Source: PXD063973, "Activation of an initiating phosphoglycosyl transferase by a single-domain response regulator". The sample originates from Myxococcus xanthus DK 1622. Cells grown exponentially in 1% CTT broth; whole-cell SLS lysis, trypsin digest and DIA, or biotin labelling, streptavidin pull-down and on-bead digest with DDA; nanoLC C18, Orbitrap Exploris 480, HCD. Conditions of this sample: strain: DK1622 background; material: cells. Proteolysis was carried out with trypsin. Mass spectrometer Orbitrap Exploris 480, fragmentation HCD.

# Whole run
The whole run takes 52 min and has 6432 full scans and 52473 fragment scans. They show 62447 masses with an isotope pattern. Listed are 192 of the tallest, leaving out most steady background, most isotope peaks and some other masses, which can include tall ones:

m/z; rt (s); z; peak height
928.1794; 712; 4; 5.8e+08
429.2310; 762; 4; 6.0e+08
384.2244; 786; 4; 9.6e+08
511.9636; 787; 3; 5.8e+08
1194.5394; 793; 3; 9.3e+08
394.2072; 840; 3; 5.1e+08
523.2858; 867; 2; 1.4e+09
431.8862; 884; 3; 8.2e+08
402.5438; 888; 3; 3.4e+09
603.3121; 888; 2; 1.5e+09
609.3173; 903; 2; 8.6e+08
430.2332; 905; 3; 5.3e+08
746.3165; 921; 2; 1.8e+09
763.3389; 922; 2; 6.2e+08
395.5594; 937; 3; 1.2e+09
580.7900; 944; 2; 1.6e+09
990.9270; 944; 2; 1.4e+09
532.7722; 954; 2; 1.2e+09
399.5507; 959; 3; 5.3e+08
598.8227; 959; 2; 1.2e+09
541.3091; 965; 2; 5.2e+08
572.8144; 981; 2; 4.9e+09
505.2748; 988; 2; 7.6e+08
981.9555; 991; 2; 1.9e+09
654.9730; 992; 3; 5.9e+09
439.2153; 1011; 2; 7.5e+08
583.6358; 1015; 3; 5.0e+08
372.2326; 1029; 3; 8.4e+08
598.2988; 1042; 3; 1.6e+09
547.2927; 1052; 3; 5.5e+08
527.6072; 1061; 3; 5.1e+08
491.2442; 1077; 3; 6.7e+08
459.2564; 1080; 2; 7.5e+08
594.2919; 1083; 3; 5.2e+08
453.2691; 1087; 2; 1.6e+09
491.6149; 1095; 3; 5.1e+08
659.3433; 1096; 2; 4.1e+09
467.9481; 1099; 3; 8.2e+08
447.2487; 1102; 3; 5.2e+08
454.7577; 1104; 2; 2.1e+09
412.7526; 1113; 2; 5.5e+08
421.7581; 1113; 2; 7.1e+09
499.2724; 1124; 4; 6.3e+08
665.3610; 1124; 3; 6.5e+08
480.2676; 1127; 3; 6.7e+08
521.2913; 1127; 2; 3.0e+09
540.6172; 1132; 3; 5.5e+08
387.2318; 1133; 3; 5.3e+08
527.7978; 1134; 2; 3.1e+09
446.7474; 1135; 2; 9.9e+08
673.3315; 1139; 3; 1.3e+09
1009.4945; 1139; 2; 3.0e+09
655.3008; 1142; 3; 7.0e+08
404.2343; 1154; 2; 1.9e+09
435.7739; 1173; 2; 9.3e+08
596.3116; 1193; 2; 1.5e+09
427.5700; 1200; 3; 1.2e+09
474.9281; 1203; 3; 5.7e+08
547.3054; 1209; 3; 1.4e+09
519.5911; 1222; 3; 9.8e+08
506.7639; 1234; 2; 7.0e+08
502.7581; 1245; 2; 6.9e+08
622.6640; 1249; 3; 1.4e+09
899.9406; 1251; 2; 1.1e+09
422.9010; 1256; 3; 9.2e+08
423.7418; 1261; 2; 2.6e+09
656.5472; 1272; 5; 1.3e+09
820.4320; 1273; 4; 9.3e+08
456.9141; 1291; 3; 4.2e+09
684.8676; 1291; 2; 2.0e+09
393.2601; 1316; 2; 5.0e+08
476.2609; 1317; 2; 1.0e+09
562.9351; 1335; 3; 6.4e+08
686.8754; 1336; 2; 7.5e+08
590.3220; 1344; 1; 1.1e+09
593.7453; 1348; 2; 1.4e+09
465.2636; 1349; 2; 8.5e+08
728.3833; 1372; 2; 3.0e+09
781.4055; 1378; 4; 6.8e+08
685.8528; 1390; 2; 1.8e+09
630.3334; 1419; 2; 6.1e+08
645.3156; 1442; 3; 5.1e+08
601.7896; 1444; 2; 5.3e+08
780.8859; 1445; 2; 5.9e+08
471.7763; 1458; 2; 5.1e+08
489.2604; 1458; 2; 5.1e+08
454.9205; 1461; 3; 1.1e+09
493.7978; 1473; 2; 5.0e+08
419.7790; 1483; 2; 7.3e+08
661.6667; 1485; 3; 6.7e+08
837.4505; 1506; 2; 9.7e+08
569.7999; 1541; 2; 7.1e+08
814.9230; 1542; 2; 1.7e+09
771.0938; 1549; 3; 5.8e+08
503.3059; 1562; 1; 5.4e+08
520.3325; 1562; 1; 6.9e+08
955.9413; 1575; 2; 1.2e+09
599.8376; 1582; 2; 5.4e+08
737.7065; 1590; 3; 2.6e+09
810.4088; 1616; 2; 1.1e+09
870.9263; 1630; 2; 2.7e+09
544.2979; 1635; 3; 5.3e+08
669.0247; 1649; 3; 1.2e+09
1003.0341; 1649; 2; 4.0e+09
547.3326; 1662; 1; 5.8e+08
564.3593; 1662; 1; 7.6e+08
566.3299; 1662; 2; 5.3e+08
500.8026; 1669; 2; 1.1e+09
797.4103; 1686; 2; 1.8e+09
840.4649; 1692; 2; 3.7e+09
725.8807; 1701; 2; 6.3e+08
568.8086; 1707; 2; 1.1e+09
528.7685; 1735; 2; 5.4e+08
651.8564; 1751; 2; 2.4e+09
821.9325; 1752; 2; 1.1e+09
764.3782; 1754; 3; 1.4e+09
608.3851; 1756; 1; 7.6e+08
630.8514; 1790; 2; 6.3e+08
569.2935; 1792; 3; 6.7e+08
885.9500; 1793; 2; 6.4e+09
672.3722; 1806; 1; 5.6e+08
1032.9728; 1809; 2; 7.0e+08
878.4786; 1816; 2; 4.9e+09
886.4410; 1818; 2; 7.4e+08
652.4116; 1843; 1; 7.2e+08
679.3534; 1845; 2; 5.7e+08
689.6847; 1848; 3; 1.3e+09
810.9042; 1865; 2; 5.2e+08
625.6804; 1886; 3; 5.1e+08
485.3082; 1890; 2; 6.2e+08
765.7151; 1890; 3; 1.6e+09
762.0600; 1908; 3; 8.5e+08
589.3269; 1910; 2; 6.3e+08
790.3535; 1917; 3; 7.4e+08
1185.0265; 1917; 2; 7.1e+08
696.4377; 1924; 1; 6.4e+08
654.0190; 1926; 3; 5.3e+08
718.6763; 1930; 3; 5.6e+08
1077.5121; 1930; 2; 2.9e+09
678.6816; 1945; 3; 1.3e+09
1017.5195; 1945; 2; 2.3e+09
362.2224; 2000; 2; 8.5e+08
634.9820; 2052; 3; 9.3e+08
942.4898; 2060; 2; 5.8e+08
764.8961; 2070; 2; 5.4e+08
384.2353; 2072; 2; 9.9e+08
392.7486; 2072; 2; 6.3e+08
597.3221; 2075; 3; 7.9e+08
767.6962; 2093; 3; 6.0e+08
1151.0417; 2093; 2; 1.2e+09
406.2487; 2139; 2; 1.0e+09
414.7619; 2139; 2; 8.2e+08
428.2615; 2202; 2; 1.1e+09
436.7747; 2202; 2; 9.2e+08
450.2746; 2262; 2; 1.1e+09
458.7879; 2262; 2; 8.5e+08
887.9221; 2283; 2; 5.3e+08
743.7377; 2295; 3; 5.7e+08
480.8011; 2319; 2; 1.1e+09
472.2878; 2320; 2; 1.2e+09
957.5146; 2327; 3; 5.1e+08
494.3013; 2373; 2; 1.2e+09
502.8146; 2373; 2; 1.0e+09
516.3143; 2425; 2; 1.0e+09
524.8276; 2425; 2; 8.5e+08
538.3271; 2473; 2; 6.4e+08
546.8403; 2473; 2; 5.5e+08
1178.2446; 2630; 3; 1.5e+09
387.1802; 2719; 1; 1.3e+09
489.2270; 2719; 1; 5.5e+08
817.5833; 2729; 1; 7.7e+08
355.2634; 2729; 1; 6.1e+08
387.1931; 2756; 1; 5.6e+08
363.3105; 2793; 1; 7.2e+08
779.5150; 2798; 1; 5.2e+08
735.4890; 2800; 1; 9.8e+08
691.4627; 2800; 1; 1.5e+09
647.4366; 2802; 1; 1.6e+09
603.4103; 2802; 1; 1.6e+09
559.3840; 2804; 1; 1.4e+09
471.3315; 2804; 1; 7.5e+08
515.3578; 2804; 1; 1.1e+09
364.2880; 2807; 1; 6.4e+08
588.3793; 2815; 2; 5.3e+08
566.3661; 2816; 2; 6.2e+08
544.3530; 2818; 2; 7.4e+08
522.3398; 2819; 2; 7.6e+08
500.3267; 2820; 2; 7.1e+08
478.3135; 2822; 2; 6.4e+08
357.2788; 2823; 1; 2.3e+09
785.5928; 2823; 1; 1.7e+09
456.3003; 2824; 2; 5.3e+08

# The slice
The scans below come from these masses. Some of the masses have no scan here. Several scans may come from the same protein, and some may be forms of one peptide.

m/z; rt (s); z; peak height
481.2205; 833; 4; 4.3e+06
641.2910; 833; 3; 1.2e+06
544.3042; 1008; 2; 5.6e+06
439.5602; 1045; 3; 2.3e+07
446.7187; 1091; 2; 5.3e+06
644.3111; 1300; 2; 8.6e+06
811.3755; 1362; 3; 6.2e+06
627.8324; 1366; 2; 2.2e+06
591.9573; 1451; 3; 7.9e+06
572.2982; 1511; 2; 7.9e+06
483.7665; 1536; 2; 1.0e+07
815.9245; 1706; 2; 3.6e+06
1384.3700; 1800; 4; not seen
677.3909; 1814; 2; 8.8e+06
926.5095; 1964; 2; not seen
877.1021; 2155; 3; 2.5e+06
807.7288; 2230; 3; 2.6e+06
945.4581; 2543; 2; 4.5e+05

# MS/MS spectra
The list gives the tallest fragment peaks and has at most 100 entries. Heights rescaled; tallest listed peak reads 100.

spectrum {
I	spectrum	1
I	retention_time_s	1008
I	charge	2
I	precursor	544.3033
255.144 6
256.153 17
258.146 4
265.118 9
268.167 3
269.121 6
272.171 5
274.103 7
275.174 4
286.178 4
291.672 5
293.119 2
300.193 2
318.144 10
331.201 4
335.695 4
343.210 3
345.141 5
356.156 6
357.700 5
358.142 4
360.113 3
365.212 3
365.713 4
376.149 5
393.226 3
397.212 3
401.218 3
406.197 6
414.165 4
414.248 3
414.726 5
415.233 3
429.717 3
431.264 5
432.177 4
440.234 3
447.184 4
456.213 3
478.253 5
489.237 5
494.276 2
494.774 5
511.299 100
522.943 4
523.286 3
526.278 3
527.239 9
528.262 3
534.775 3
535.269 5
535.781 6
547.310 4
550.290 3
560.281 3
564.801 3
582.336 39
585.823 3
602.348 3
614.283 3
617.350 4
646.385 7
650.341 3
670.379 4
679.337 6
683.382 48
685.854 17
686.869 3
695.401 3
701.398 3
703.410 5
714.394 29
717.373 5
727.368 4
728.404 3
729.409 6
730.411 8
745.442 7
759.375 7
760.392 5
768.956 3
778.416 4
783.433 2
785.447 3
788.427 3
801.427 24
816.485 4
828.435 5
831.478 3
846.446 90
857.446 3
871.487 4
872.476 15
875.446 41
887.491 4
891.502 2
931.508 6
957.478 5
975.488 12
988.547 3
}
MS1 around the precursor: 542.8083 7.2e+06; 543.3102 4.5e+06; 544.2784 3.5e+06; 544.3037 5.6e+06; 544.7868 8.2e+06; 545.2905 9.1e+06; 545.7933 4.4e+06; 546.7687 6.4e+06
Candidate: VISADASISKP (confidence 0.65); else something unlisted (confidence 0.35)
Marked peaks: y3 331.20, y6 602.35, y7 717.37, y8 788.43, y9 875.45, y10 988.55, y10^2 494.77, b3 300.19, y9-18 857.45, y9-17^2 429.72, b10-17^2 478.25, prec-17^2 535.78

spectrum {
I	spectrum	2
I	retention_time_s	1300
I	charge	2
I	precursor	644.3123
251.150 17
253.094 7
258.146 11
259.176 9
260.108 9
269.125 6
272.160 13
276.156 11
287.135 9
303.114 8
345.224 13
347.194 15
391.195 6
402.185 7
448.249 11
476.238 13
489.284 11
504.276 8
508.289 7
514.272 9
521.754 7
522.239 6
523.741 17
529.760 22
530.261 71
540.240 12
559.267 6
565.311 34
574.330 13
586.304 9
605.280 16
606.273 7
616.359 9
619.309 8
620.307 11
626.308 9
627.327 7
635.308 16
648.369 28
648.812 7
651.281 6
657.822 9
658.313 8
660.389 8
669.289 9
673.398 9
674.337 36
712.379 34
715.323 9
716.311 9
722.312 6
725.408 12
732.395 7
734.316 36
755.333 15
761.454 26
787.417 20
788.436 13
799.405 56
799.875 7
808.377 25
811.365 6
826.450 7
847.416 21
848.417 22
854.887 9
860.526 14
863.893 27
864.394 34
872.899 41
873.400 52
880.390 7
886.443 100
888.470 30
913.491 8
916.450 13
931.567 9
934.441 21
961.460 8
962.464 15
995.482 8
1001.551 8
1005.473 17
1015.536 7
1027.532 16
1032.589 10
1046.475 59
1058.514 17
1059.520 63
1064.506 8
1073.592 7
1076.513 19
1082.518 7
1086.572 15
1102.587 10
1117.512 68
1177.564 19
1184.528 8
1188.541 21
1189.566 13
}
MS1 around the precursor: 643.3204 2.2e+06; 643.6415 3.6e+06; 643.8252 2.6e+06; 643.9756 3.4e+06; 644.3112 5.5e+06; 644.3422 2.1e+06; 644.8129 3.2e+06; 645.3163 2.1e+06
Candidate: VAAC(cam)SSFGYGLR (confidence 0.99)
Marked peaks: y3 345.22, y4 508.29, y5 565.31, y6 712.38, y7 799.41, y8 886.44, y9 1046.48, y9^2 523.74, y10 1117.51, y11 1188.54, b4 402.19, prec-18^2 635.31, internal AAC(cam) 303.11

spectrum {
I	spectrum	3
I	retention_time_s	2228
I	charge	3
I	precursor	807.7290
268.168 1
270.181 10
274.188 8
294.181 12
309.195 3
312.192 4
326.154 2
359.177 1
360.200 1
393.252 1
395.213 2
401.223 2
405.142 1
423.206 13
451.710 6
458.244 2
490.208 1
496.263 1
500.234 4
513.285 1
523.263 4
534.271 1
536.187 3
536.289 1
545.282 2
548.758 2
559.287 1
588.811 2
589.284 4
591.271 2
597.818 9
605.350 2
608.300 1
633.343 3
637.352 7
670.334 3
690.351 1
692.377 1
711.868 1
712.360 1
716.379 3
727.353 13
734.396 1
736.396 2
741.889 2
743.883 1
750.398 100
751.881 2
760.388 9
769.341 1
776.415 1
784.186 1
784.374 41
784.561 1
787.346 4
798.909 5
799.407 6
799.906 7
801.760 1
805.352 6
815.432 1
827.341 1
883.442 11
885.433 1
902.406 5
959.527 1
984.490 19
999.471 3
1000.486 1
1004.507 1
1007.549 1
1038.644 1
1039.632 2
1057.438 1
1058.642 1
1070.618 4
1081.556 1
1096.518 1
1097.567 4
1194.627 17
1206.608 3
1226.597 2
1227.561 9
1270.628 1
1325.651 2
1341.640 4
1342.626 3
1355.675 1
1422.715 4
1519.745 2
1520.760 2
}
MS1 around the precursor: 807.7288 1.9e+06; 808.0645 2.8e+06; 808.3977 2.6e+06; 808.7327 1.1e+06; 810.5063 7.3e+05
Candidate: AVVMGMTDPPPMPLTVGGFYNAR (confidence 0.99)
Marked peaks: y3 360.20, y4 523.26, y5 670.33, y6 727.35, y7 784.37, y8 883.44, y9 984.49, y10 1097.57, y11 1194.63, y11^2 597.82, y12 1325.65, y13 1422.72, y13^2 711.87, y14^2 760.39, b3 270.18, b4 401.22, b5 458.24, b6 589.28, b8 805.35, b9 902.41, b10 999.47, b11 1096.52, b12 1227.56, y11-18^2 588.81, y14-17^2 751.88, y15-18^2 799.91, b8-18 787.35, internal PLT-18 294.18, internal PLT 312.19, internal PPM 326.15, internal GMTD 405.14, internal PPPM 423.21, internal PPMPL 536.29, internal PPPMPL 633.34

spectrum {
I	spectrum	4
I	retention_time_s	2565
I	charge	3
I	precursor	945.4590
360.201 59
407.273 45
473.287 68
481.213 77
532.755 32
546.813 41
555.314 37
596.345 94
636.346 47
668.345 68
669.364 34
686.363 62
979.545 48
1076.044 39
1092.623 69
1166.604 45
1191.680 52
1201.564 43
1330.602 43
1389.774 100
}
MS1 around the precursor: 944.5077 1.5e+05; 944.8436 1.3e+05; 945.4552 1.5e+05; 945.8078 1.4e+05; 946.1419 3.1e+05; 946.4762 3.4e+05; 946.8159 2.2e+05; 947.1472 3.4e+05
Candidate: no reliable match

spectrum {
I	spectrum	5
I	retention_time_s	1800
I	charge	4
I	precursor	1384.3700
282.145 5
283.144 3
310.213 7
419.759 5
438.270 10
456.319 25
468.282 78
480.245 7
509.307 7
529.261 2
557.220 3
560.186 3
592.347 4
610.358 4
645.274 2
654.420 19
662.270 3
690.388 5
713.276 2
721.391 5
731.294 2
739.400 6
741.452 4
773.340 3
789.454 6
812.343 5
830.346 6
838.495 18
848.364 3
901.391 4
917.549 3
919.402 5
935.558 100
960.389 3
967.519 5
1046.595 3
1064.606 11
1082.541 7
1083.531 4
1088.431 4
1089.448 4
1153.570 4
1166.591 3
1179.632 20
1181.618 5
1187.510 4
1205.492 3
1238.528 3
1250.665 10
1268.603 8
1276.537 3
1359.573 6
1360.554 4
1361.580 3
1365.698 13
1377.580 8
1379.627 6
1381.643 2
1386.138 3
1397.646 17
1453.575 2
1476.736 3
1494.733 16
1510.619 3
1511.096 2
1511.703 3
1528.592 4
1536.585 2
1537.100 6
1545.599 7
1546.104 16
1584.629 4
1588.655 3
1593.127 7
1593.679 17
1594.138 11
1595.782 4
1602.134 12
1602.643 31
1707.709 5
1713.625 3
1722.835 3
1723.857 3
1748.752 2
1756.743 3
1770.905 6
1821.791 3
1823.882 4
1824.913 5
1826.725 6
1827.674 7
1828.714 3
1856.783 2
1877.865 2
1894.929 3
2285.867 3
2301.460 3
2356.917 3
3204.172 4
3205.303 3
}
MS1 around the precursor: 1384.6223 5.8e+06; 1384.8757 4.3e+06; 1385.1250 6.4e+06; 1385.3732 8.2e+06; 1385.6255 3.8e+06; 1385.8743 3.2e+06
Candidate: no reliable match

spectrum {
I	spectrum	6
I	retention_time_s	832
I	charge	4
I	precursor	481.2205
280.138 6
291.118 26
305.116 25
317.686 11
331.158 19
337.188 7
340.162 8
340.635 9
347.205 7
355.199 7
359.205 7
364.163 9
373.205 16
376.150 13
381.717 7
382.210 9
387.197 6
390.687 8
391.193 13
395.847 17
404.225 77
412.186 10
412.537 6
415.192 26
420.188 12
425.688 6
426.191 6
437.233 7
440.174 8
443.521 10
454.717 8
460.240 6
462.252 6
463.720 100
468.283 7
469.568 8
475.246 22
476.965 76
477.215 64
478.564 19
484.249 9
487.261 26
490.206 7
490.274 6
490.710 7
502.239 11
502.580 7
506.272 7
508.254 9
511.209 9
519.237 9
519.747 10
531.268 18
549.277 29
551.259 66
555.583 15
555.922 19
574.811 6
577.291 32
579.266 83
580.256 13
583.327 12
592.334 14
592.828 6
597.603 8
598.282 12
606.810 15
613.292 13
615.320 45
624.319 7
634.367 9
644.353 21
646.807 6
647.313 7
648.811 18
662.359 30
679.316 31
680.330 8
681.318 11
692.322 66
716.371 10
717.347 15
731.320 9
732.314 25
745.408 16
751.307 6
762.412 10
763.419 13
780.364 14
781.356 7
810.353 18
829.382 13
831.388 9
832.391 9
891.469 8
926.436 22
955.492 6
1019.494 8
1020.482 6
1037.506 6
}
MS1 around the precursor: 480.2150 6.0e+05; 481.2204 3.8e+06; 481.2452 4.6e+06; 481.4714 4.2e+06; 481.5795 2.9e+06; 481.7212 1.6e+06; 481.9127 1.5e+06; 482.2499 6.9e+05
Candidate: WAC(cam)AHAAVEPHDSVTDR (confidence 0.99)
Marked peaks: y3 391.19, y5 577.29, y6 692.32, y7 829.38, y7^2 415.19, y8 926.44, y8^2 463.72, y11^2 613.29, y12^2 648.81, y13^2 717.35, y13^3 478.56, y14^3 502.24, y15^3 555.58, y16^3 579.27, y8-18^2 454.72, y9-18^2 519.24, prec-17^4 476.97, internal AHA 280.14, internal EPH 364.16, prec-17^4 isotope 477.22, y15^3 isotope 555.92
Probably mixed in: GHPIGSLTQM(ox)GTAR (3+, m/z 481.25): y3 347.21, y4 404.23, b6 549.28, y5 551.26, b7 662.36, y6 679.32, y7 780.36, b9 891.47, y10 1037.51

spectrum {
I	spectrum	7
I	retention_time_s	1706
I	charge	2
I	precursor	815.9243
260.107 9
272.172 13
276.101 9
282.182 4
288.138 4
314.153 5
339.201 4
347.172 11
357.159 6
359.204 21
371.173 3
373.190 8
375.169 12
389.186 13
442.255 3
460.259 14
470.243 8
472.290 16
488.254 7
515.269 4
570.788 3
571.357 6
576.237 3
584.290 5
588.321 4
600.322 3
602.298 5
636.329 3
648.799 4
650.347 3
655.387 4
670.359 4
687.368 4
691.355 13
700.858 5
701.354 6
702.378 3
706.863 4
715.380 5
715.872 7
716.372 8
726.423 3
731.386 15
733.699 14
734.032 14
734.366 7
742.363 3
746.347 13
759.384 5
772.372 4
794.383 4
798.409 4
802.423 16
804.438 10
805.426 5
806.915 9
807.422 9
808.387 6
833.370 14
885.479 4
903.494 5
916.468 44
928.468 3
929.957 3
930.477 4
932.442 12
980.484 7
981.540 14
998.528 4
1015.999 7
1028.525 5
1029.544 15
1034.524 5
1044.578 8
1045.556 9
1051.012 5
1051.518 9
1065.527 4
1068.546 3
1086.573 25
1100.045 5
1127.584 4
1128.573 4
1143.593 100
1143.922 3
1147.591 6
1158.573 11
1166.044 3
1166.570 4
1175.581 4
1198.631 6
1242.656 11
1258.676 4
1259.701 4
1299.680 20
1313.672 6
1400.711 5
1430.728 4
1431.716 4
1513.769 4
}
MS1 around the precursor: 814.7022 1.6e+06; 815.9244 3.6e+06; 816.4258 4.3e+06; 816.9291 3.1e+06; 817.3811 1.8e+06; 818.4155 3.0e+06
Candidate: LSMGVGGINAC(cam)VISRP (confidence 0.99)
Marked peaks: y2 272.17, y3 359.20, y4 472.29, y5 571.36, y6 731.39, y7 802.42, y8 916.47, y9 1029.54, y10 1086.57, y11 1143.59, y12 1242.66, y13 1299.68, y13^2 650.35, y14 1430.73, y14^2 715.87, y15^2 759.38, b4 389.19, b5 488.25, b7 602.30, b8 715.38, y14-18^2 706.86, b3-18 314.15, b4-18 371.17, b5-18 470.24, b7-18 584.29, a5 460.26, prec-18^2 806.92, internal C(cam)V 260.11, internal SMG 276.10, internal MGV 288.14, internal C(cam)VI 373.19, internal SMGV 375.17, y14^2 isotope 716.37, prec-18^2 isotope 807.42

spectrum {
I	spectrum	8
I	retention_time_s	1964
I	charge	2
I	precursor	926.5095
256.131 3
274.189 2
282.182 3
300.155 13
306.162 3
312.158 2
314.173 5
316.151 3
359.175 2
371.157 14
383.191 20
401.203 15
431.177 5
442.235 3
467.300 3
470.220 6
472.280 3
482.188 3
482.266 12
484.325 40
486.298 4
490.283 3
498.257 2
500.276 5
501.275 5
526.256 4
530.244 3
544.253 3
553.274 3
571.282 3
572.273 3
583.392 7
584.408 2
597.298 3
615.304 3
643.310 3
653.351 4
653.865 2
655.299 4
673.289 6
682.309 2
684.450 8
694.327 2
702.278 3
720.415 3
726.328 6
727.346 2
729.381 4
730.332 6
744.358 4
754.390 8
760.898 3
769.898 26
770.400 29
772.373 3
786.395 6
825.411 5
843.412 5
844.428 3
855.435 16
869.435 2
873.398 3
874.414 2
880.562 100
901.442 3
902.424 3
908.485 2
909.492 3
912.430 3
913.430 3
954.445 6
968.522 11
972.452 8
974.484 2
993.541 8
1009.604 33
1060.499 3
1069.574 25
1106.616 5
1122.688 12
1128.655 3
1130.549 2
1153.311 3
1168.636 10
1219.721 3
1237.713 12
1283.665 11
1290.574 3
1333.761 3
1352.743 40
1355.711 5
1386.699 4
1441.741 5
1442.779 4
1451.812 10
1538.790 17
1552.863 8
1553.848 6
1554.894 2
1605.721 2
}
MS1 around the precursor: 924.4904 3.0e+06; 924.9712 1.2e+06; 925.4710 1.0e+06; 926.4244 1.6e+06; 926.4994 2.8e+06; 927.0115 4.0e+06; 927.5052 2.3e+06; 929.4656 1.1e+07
Candidate: AEVTVDDLEPVTVPIVR (confidence 0.99)
Marked peaks: y2 274.19, y4 484.33, y5 583.39, y6 684.45, y8 880.56, y9 1009.60, y10 1122.69, y11 1237.71, y12 1352.74, y13 1451.81, y14 1552.86, b3 300.16, b4 401.20, b5 500.28, b6 615.30, b7 730.33, b8 843.41, b9 972.45, y4-17 467.30, y11-18 1219.72, b4-18 383.19, b5-18 482.27, b9-18 954.45, a5 472.28, internal TVD 316.15, internal TVDD 431.18

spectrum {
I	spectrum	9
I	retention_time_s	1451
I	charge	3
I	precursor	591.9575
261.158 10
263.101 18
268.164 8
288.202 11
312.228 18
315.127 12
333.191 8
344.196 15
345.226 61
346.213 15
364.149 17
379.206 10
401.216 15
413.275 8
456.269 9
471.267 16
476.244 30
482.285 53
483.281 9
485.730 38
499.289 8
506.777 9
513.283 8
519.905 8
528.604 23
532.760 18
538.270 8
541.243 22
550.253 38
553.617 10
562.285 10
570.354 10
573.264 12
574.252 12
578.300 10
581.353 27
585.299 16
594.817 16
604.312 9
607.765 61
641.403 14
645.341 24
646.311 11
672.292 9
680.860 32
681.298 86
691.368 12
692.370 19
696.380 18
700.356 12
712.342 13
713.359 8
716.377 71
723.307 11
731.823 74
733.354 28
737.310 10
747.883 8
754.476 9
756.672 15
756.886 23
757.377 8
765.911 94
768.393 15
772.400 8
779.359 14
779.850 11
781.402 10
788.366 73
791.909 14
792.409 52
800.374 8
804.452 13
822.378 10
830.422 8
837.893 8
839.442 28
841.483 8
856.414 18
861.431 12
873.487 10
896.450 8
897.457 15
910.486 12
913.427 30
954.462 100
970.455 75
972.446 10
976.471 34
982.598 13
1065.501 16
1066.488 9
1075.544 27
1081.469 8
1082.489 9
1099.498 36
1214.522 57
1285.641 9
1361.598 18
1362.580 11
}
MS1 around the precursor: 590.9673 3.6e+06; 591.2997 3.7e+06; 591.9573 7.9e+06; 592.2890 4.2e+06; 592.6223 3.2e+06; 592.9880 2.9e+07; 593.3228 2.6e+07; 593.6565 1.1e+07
Candidate: VVLTFDEGGC(cam)DVHGLR (confidence 0.99)
Marked peaks: y2 288.20, y3 345.23, y4 482.29, y5 581.35, y6 696.38, y7 856.41, y8 913.43, y9 970.46, y9^2 485.73, y10 1099.50, y10^2 550.25, y11 1214.52, y11^2 607.77, y12 1361.60, y12^2 681.30, y13^2 731.82, y14^2 788.37, y15^2 837.89, b3 312.23, b4 413.28, b8 861.43, b15^2 800.37, y10-18^2 541.24, y12-18^2 672.29, y13-17^2 723.31, y14-18^2 779.36, y14-17^2 779.85, internal FD 263.10, internal TFD 364.15

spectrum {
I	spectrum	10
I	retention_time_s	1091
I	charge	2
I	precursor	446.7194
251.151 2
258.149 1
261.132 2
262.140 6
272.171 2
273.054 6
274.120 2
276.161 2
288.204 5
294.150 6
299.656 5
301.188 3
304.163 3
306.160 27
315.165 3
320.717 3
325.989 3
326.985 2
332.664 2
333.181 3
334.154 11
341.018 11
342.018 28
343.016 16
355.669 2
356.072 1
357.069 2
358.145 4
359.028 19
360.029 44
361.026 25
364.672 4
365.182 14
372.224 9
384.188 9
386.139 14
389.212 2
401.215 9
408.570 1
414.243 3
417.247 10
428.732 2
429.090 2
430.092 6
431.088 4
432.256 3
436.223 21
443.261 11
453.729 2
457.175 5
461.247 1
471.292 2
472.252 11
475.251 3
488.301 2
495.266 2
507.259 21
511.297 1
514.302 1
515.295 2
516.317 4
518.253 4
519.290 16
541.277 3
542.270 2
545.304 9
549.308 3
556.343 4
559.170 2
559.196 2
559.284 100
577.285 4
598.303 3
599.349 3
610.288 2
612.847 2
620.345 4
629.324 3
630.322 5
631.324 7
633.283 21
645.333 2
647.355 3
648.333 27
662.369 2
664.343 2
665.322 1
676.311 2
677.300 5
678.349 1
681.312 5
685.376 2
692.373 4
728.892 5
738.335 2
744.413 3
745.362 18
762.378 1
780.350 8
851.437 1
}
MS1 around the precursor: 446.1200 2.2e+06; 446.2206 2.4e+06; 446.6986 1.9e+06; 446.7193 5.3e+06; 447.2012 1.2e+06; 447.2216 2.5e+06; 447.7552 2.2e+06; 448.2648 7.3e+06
Candidate: FWSAPER (confidence 0.99)
Marked peaks: y2 304.16, y3 401.22, y4 472.25, y5 559.28, y6 745.36, b2 334.15, y3-17 384.19, y5-18 541.28, y6-17^2 364.67, a2 306.16

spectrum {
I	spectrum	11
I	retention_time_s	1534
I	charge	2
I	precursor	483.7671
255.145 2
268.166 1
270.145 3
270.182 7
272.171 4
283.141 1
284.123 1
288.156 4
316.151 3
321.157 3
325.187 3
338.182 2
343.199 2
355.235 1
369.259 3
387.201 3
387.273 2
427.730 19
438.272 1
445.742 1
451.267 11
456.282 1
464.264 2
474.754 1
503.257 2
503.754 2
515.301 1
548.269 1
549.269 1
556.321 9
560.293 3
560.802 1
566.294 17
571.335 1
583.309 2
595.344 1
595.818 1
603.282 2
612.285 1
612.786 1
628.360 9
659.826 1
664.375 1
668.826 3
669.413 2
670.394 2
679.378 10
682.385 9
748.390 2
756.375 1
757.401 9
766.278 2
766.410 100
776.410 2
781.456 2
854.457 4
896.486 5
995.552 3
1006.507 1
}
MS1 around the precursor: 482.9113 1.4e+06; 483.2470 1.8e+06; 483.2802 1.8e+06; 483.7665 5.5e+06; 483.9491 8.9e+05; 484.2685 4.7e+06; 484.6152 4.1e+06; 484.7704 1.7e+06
Candidate: SISLDLYR (confidence 0.99)
Marked peaks: y2 338.18, y3 451.27, y4 566.29, y5 679.38, y6 766.41, b3 288.16, y2-17 321.16, y4-17 549.27, b3-18 270.15, internal SLD 316.15
Probably mixed in: LGATLVDVSLPHTK (3+, m/z 484.28): b4 343.20, b5 456.28, y6 682.39, y7 781.46, y8 896.49, y9 995.55

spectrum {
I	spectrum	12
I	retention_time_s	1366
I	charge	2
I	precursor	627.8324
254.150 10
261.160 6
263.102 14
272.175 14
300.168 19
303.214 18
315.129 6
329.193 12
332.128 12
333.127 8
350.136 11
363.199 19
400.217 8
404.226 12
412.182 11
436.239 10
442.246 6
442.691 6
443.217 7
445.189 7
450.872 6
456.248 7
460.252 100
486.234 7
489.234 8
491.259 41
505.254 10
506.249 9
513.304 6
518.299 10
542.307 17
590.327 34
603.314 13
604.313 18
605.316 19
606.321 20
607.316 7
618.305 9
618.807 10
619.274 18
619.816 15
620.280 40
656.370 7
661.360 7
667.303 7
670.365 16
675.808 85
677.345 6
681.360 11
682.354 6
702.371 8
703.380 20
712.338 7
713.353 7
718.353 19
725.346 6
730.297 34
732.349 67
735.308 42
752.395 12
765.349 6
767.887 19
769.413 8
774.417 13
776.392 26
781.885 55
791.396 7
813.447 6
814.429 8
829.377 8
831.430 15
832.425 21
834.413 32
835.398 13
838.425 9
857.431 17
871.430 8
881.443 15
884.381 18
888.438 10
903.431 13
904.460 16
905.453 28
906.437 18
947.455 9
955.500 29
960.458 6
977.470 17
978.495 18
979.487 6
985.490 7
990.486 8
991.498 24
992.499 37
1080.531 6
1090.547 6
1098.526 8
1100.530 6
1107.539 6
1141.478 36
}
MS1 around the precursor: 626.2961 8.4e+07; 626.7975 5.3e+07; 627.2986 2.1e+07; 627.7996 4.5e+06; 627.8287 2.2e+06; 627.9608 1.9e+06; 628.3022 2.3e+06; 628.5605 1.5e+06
Candidate: LWADVQGGVPGR (confidence 0.90)
Marked peaks: y3 329.19, y6 542.31, y7 670.37, y10 955.50, b2 300.17, b4 486.23, b6 713.35, b11 1080.53, y8-17 752.40, a2 272.18

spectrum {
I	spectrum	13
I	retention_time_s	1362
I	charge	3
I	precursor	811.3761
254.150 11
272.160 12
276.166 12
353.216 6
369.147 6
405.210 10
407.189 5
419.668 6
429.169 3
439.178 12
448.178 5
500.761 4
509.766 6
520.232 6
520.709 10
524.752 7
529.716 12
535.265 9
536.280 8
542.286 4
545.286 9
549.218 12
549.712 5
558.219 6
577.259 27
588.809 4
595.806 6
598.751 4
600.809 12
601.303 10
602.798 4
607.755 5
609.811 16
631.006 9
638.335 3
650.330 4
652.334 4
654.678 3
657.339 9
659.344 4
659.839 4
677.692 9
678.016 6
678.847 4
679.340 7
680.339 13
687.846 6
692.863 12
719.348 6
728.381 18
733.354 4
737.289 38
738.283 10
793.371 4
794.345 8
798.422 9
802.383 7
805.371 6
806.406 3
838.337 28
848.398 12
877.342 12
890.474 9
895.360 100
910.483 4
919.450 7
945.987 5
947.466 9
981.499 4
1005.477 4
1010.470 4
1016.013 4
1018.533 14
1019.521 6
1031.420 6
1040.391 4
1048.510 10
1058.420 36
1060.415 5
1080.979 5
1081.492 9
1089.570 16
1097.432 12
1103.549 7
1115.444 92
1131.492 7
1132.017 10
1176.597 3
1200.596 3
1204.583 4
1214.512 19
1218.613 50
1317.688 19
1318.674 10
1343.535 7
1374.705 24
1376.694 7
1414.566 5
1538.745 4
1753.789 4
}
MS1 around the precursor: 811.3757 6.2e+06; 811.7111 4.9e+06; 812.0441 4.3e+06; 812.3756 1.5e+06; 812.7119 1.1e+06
Candidate: GLTVDGHPLQAEVGYGTC(cam)GDETR (confidence 0.99)
Marked peaks: y2 276.17, y3 405.21, y4 520.23, y5 577.26, y6 737.29, y6^2 369.15, y7 838.34, y7^2 419.67, y8 895.36, y8^2 448.18, y9 1058.42, y9^2 529.72, y10 1115.44, y10^2 558.22, y11 1214.51, y11^2 607.76, y12 1343.54, y13 1414.57, y20^2 1080.98, y21^2 1131.49, b3 272.16, b7 680.34, b9 890.47, b10 1018.53, b10^2 509.77, b11 1089.57, b11^2 545.29, b12 1218.61, b12^2 609.81, b13 1317.69, b13^2 659.34, b14 1374.71, b14^2 687.85, y8-18 877.34, y8-18^2 439.18, y9-18^2 520.71, y10-18 1097.43, y10-18^2 549.22, y10-17^2 549.71, y11-18^2 598.75, b3-18 254.15, b4-18 353.22, b10-18^2 500.76, b11-18^2 536.28, b12-18 1200.60, b12-18^2 600.81, b12-17^2 601.30, b13-18^2 650.33, b14-18^2 678.85, b14-17^2 679.34, prec-18^3 805.37, b13^2 isotope 659.84

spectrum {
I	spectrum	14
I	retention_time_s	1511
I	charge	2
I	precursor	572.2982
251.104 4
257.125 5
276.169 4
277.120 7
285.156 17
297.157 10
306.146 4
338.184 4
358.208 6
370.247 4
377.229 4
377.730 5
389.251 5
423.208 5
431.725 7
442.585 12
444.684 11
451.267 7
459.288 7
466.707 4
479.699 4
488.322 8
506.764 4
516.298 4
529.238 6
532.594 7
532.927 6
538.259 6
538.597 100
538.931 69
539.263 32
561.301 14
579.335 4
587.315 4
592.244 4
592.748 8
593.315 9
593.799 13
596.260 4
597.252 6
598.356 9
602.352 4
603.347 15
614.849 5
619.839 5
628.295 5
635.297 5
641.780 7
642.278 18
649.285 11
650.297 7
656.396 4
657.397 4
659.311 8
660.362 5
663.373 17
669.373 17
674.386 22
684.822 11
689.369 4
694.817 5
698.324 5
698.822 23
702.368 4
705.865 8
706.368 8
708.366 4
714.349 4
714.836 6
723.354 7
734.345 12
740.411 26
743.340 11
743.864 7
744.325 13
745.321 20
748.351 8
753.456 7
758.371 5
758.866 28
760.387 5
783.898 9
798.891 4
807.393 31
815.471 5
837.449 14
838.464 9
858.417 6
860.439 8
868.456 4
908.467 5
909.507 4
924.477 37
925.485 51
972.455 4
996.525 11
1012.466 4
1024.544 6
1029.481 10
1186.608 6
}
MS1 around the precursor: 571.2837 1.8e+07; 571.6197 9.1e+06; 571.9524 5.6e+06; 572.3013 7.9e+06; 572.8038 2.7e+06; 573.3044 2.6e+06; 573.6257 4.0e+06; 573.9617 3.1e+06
Candidate: FAGQAAFLYR (confidence 0.90)
Marked peaks: y2 338.18, y3 451.27, y5 669.37, y6 740.41, y7 868.46, y8 925.49, y9 996.53, y8-17 908.47, b6-17 529.24
Probably mixed in: AFSYADVITR (2+, m/z 571.80): y2 276.17, b3 306.15, y3 389.25, y4 488.32, y5 603.35, y6 674.39, y7 837.45, y8 924.48

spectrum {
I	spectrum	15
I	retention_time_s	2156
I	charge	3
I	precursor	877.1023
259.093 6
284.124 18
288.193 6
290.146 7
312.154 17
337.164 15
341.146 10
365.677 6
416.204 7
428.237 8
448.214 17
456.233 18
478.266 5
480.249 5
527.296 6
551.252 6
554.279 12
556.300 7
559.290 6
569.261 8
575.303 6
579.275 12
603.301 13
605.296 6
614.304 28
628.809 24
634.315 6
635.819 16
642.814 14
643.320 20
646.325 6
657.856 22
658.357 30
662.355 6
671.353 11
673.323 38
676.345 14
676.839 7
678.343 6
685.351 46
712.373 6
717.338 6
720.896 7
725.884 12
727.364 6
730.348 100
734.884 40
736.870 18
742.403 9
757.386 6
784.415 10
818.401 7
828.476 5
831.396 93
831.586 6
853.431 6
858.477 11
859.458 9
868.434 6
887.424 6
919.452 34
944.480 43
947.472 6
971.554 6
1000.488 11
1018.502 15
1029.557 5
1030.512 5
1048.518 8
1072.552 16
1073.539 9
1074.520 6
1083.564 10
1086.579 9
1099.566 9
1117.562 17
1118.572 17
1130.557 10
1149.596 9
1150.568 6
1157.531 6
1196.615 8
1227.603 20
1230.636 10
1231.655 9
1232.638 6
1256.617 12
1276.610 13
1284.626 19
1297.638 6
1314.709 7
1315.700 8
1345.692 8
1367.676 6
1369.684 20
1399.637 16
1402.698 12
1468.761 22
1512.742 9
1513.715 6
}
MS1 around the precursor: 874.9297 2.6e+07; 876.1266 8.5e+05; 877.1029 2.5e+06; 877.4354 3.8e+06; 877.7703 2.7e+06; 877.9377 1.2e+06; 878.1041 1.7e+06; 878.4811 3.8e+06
Candidate: AGMPVFGGTSLVLDGPGELTGPQGTDR (confidence 0.99)
Marked peaks: y2 290.15, y4 448.21, y6 673.32, y6^2 337.16, y7 730.35, y7^2 365.68, y8 831.40, y8^2 416.20, y9 944.48, y10 1073.54, y11 1130.56, y12 1227.60, y12^2 614.30, y13 1284.63, y13^2 642.81, y14 1399.64, y15 1512.74, b5 456.23, b6 603.30, b8 717.34, b9 818.40, b11 1018.50, b12 1117.56, b13 1230.64, b14 1345.69, b15 1402.70, y12-18^2 605.30, b10-18 887.42, b11-18 1000.49, b12-18 1099.57, a6 575.30, internal PGE 284.12, internal GPGE 341.15, internal PVFGGT 559.29, y13^2 isotope 643.32, b12 isotope 1118.57

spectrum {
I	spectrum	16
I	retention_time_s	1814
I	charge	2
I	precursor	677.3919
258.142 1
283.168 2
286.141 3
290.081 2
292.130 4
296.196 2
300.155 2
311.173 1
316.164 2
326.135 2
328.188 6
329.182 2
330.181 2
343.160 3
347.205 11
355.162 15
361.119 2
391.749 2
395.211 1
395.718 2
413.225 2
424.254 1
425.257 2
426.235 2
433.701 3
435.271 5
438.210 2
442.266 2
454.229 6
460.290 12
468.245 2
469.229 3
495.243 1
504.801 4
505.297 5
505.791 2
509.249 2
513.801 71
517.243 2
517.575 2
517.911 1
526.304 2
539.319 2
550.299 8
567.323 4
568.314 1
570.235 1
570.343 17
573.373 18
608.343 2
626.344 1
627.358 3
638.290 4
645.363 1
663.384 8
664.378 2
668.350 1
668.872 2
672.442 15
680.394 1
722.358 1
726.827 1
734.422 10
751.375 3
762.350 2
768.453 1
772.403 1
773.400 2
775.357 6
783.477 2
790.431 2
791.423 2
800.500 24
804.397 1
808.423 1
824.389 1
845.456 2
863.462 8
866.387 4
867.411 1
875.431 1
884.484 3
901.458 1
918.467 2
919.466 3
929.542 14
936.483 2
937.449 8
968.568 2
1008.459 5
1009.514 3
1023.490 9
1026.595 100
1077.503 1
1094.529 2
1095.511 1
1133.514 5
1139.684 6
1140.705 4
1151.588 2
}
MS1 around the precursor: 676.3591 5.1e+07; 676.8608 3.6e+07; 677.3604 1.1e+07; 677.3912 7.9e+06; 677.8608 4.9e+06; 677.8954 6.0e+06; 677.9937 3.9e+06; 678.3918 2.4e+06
Candidate: DVLPEQVLITAR (confidence 0.99)
Marked peaks: y3 347.21, y4 460.29, y5 573.37, y6 672.44, y7 800.50, y8 929.54, y9 1026.60, y9^2 513.80, y10 1139.68, y10^2 570.34, b3 328.19, y3-17 330.18, y7-17 783.48, y7-18^2 391.75, y9-18^2 504.80, prec-17^2 668.87, internal PEQ 355.16, internal PEQV 454.23, internal LPEQ 468.25, internal PEQVLI 680.39
Probably mixed in: TAHQAEIDAAC(cam)EAIDFIR (3+, m/z 677.66): y3 435.27, b4 438.21, b5 509.25, y4 550.30, b6 638.29, y5 663.38, y6 734.42, b7 751.38, y7 863.46, y8 1023.49, y9 1094.53

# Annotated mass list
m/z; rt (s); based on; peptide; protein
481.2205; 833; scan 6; WAC(cam)AHAAVEPHDSVTDR; Lipoprotein (Q1DC10)
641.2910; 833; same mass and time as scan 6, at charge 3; WAC(cam)AHAAVEPHDSVTDR; Lipoprotein (Q1DC10)
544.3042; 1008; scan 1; VISADASISKP (uncertain); Beta-ketoacyl synthase family protein (Q1D018), if the peptide is right
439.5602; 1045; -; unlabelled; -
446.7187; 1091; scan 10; FWSAPER; Beta-ketoacyl synthase family protein (Q1D018)
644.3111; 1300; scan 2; VAAC(cam)SSFGYGLR; Beta-ketoacyl synthase family protein (Q1D018)
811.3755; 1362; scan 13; GLTVDGHPLQAEVGYGTC(cam)GDETR; Lipoprotein (Q1DC10)
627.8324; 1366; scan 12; LWADVQGGVPGR; Lipoprotein (Q1DC10)
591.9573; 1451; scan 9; VVLTFDEGGC(cam)DVHGLR; Lipoprotein (Q1DC10)
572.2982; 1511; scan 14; FAGQAAFLYR; Lipoprotein (Q1DC10)
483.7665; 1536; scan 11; SISLDLYR; Beta-ketoacyl synthase family protein (Q1D018)
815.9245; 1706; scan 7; LSMGVGGINAC(cam)VISRP; Beta-ketoacyl synthase family protein (Q1D018)
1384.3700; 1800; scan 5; unlabelled; -
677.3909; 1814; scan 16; DVLPEQVLITAR; Beta-ketoacyl synthase family protein (Q1D018)
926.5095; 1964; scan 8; AEVTVDDLEPVTVPIVR; Lipoprotein (Q1DC10)
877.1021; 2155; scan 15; AGMPVFGGTSLVLDGPGELTGPQGTDR; Lipoprotein (Q1DC10)
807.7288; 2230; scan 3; AVVMGMTDPPPMPLTVGGFYNAR; Beta-ketoacyl synthase family protein (Q1D018)
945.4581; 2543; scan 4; unlabelled; -

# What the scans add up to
- Scans 2, 3, 7, 10, 11 and 16: 6 peptides of Beta-ketoacyl synthase family protein (MXAN_5868, Q1D018). These scans cover residues 124-131, 139-145, 275-286, 299-321, 428-439 and 504-519 of its 522 residues. Scan 1 may belong here too.
- Scans 6, 8, 9, 12, 13, 14 and 15: 7 peptides of Lipoprotein (MXAN_1561, Q1DC10). These scans cover residues 146-188, 202-236, 251-277 and 321-337 of its 337 residues.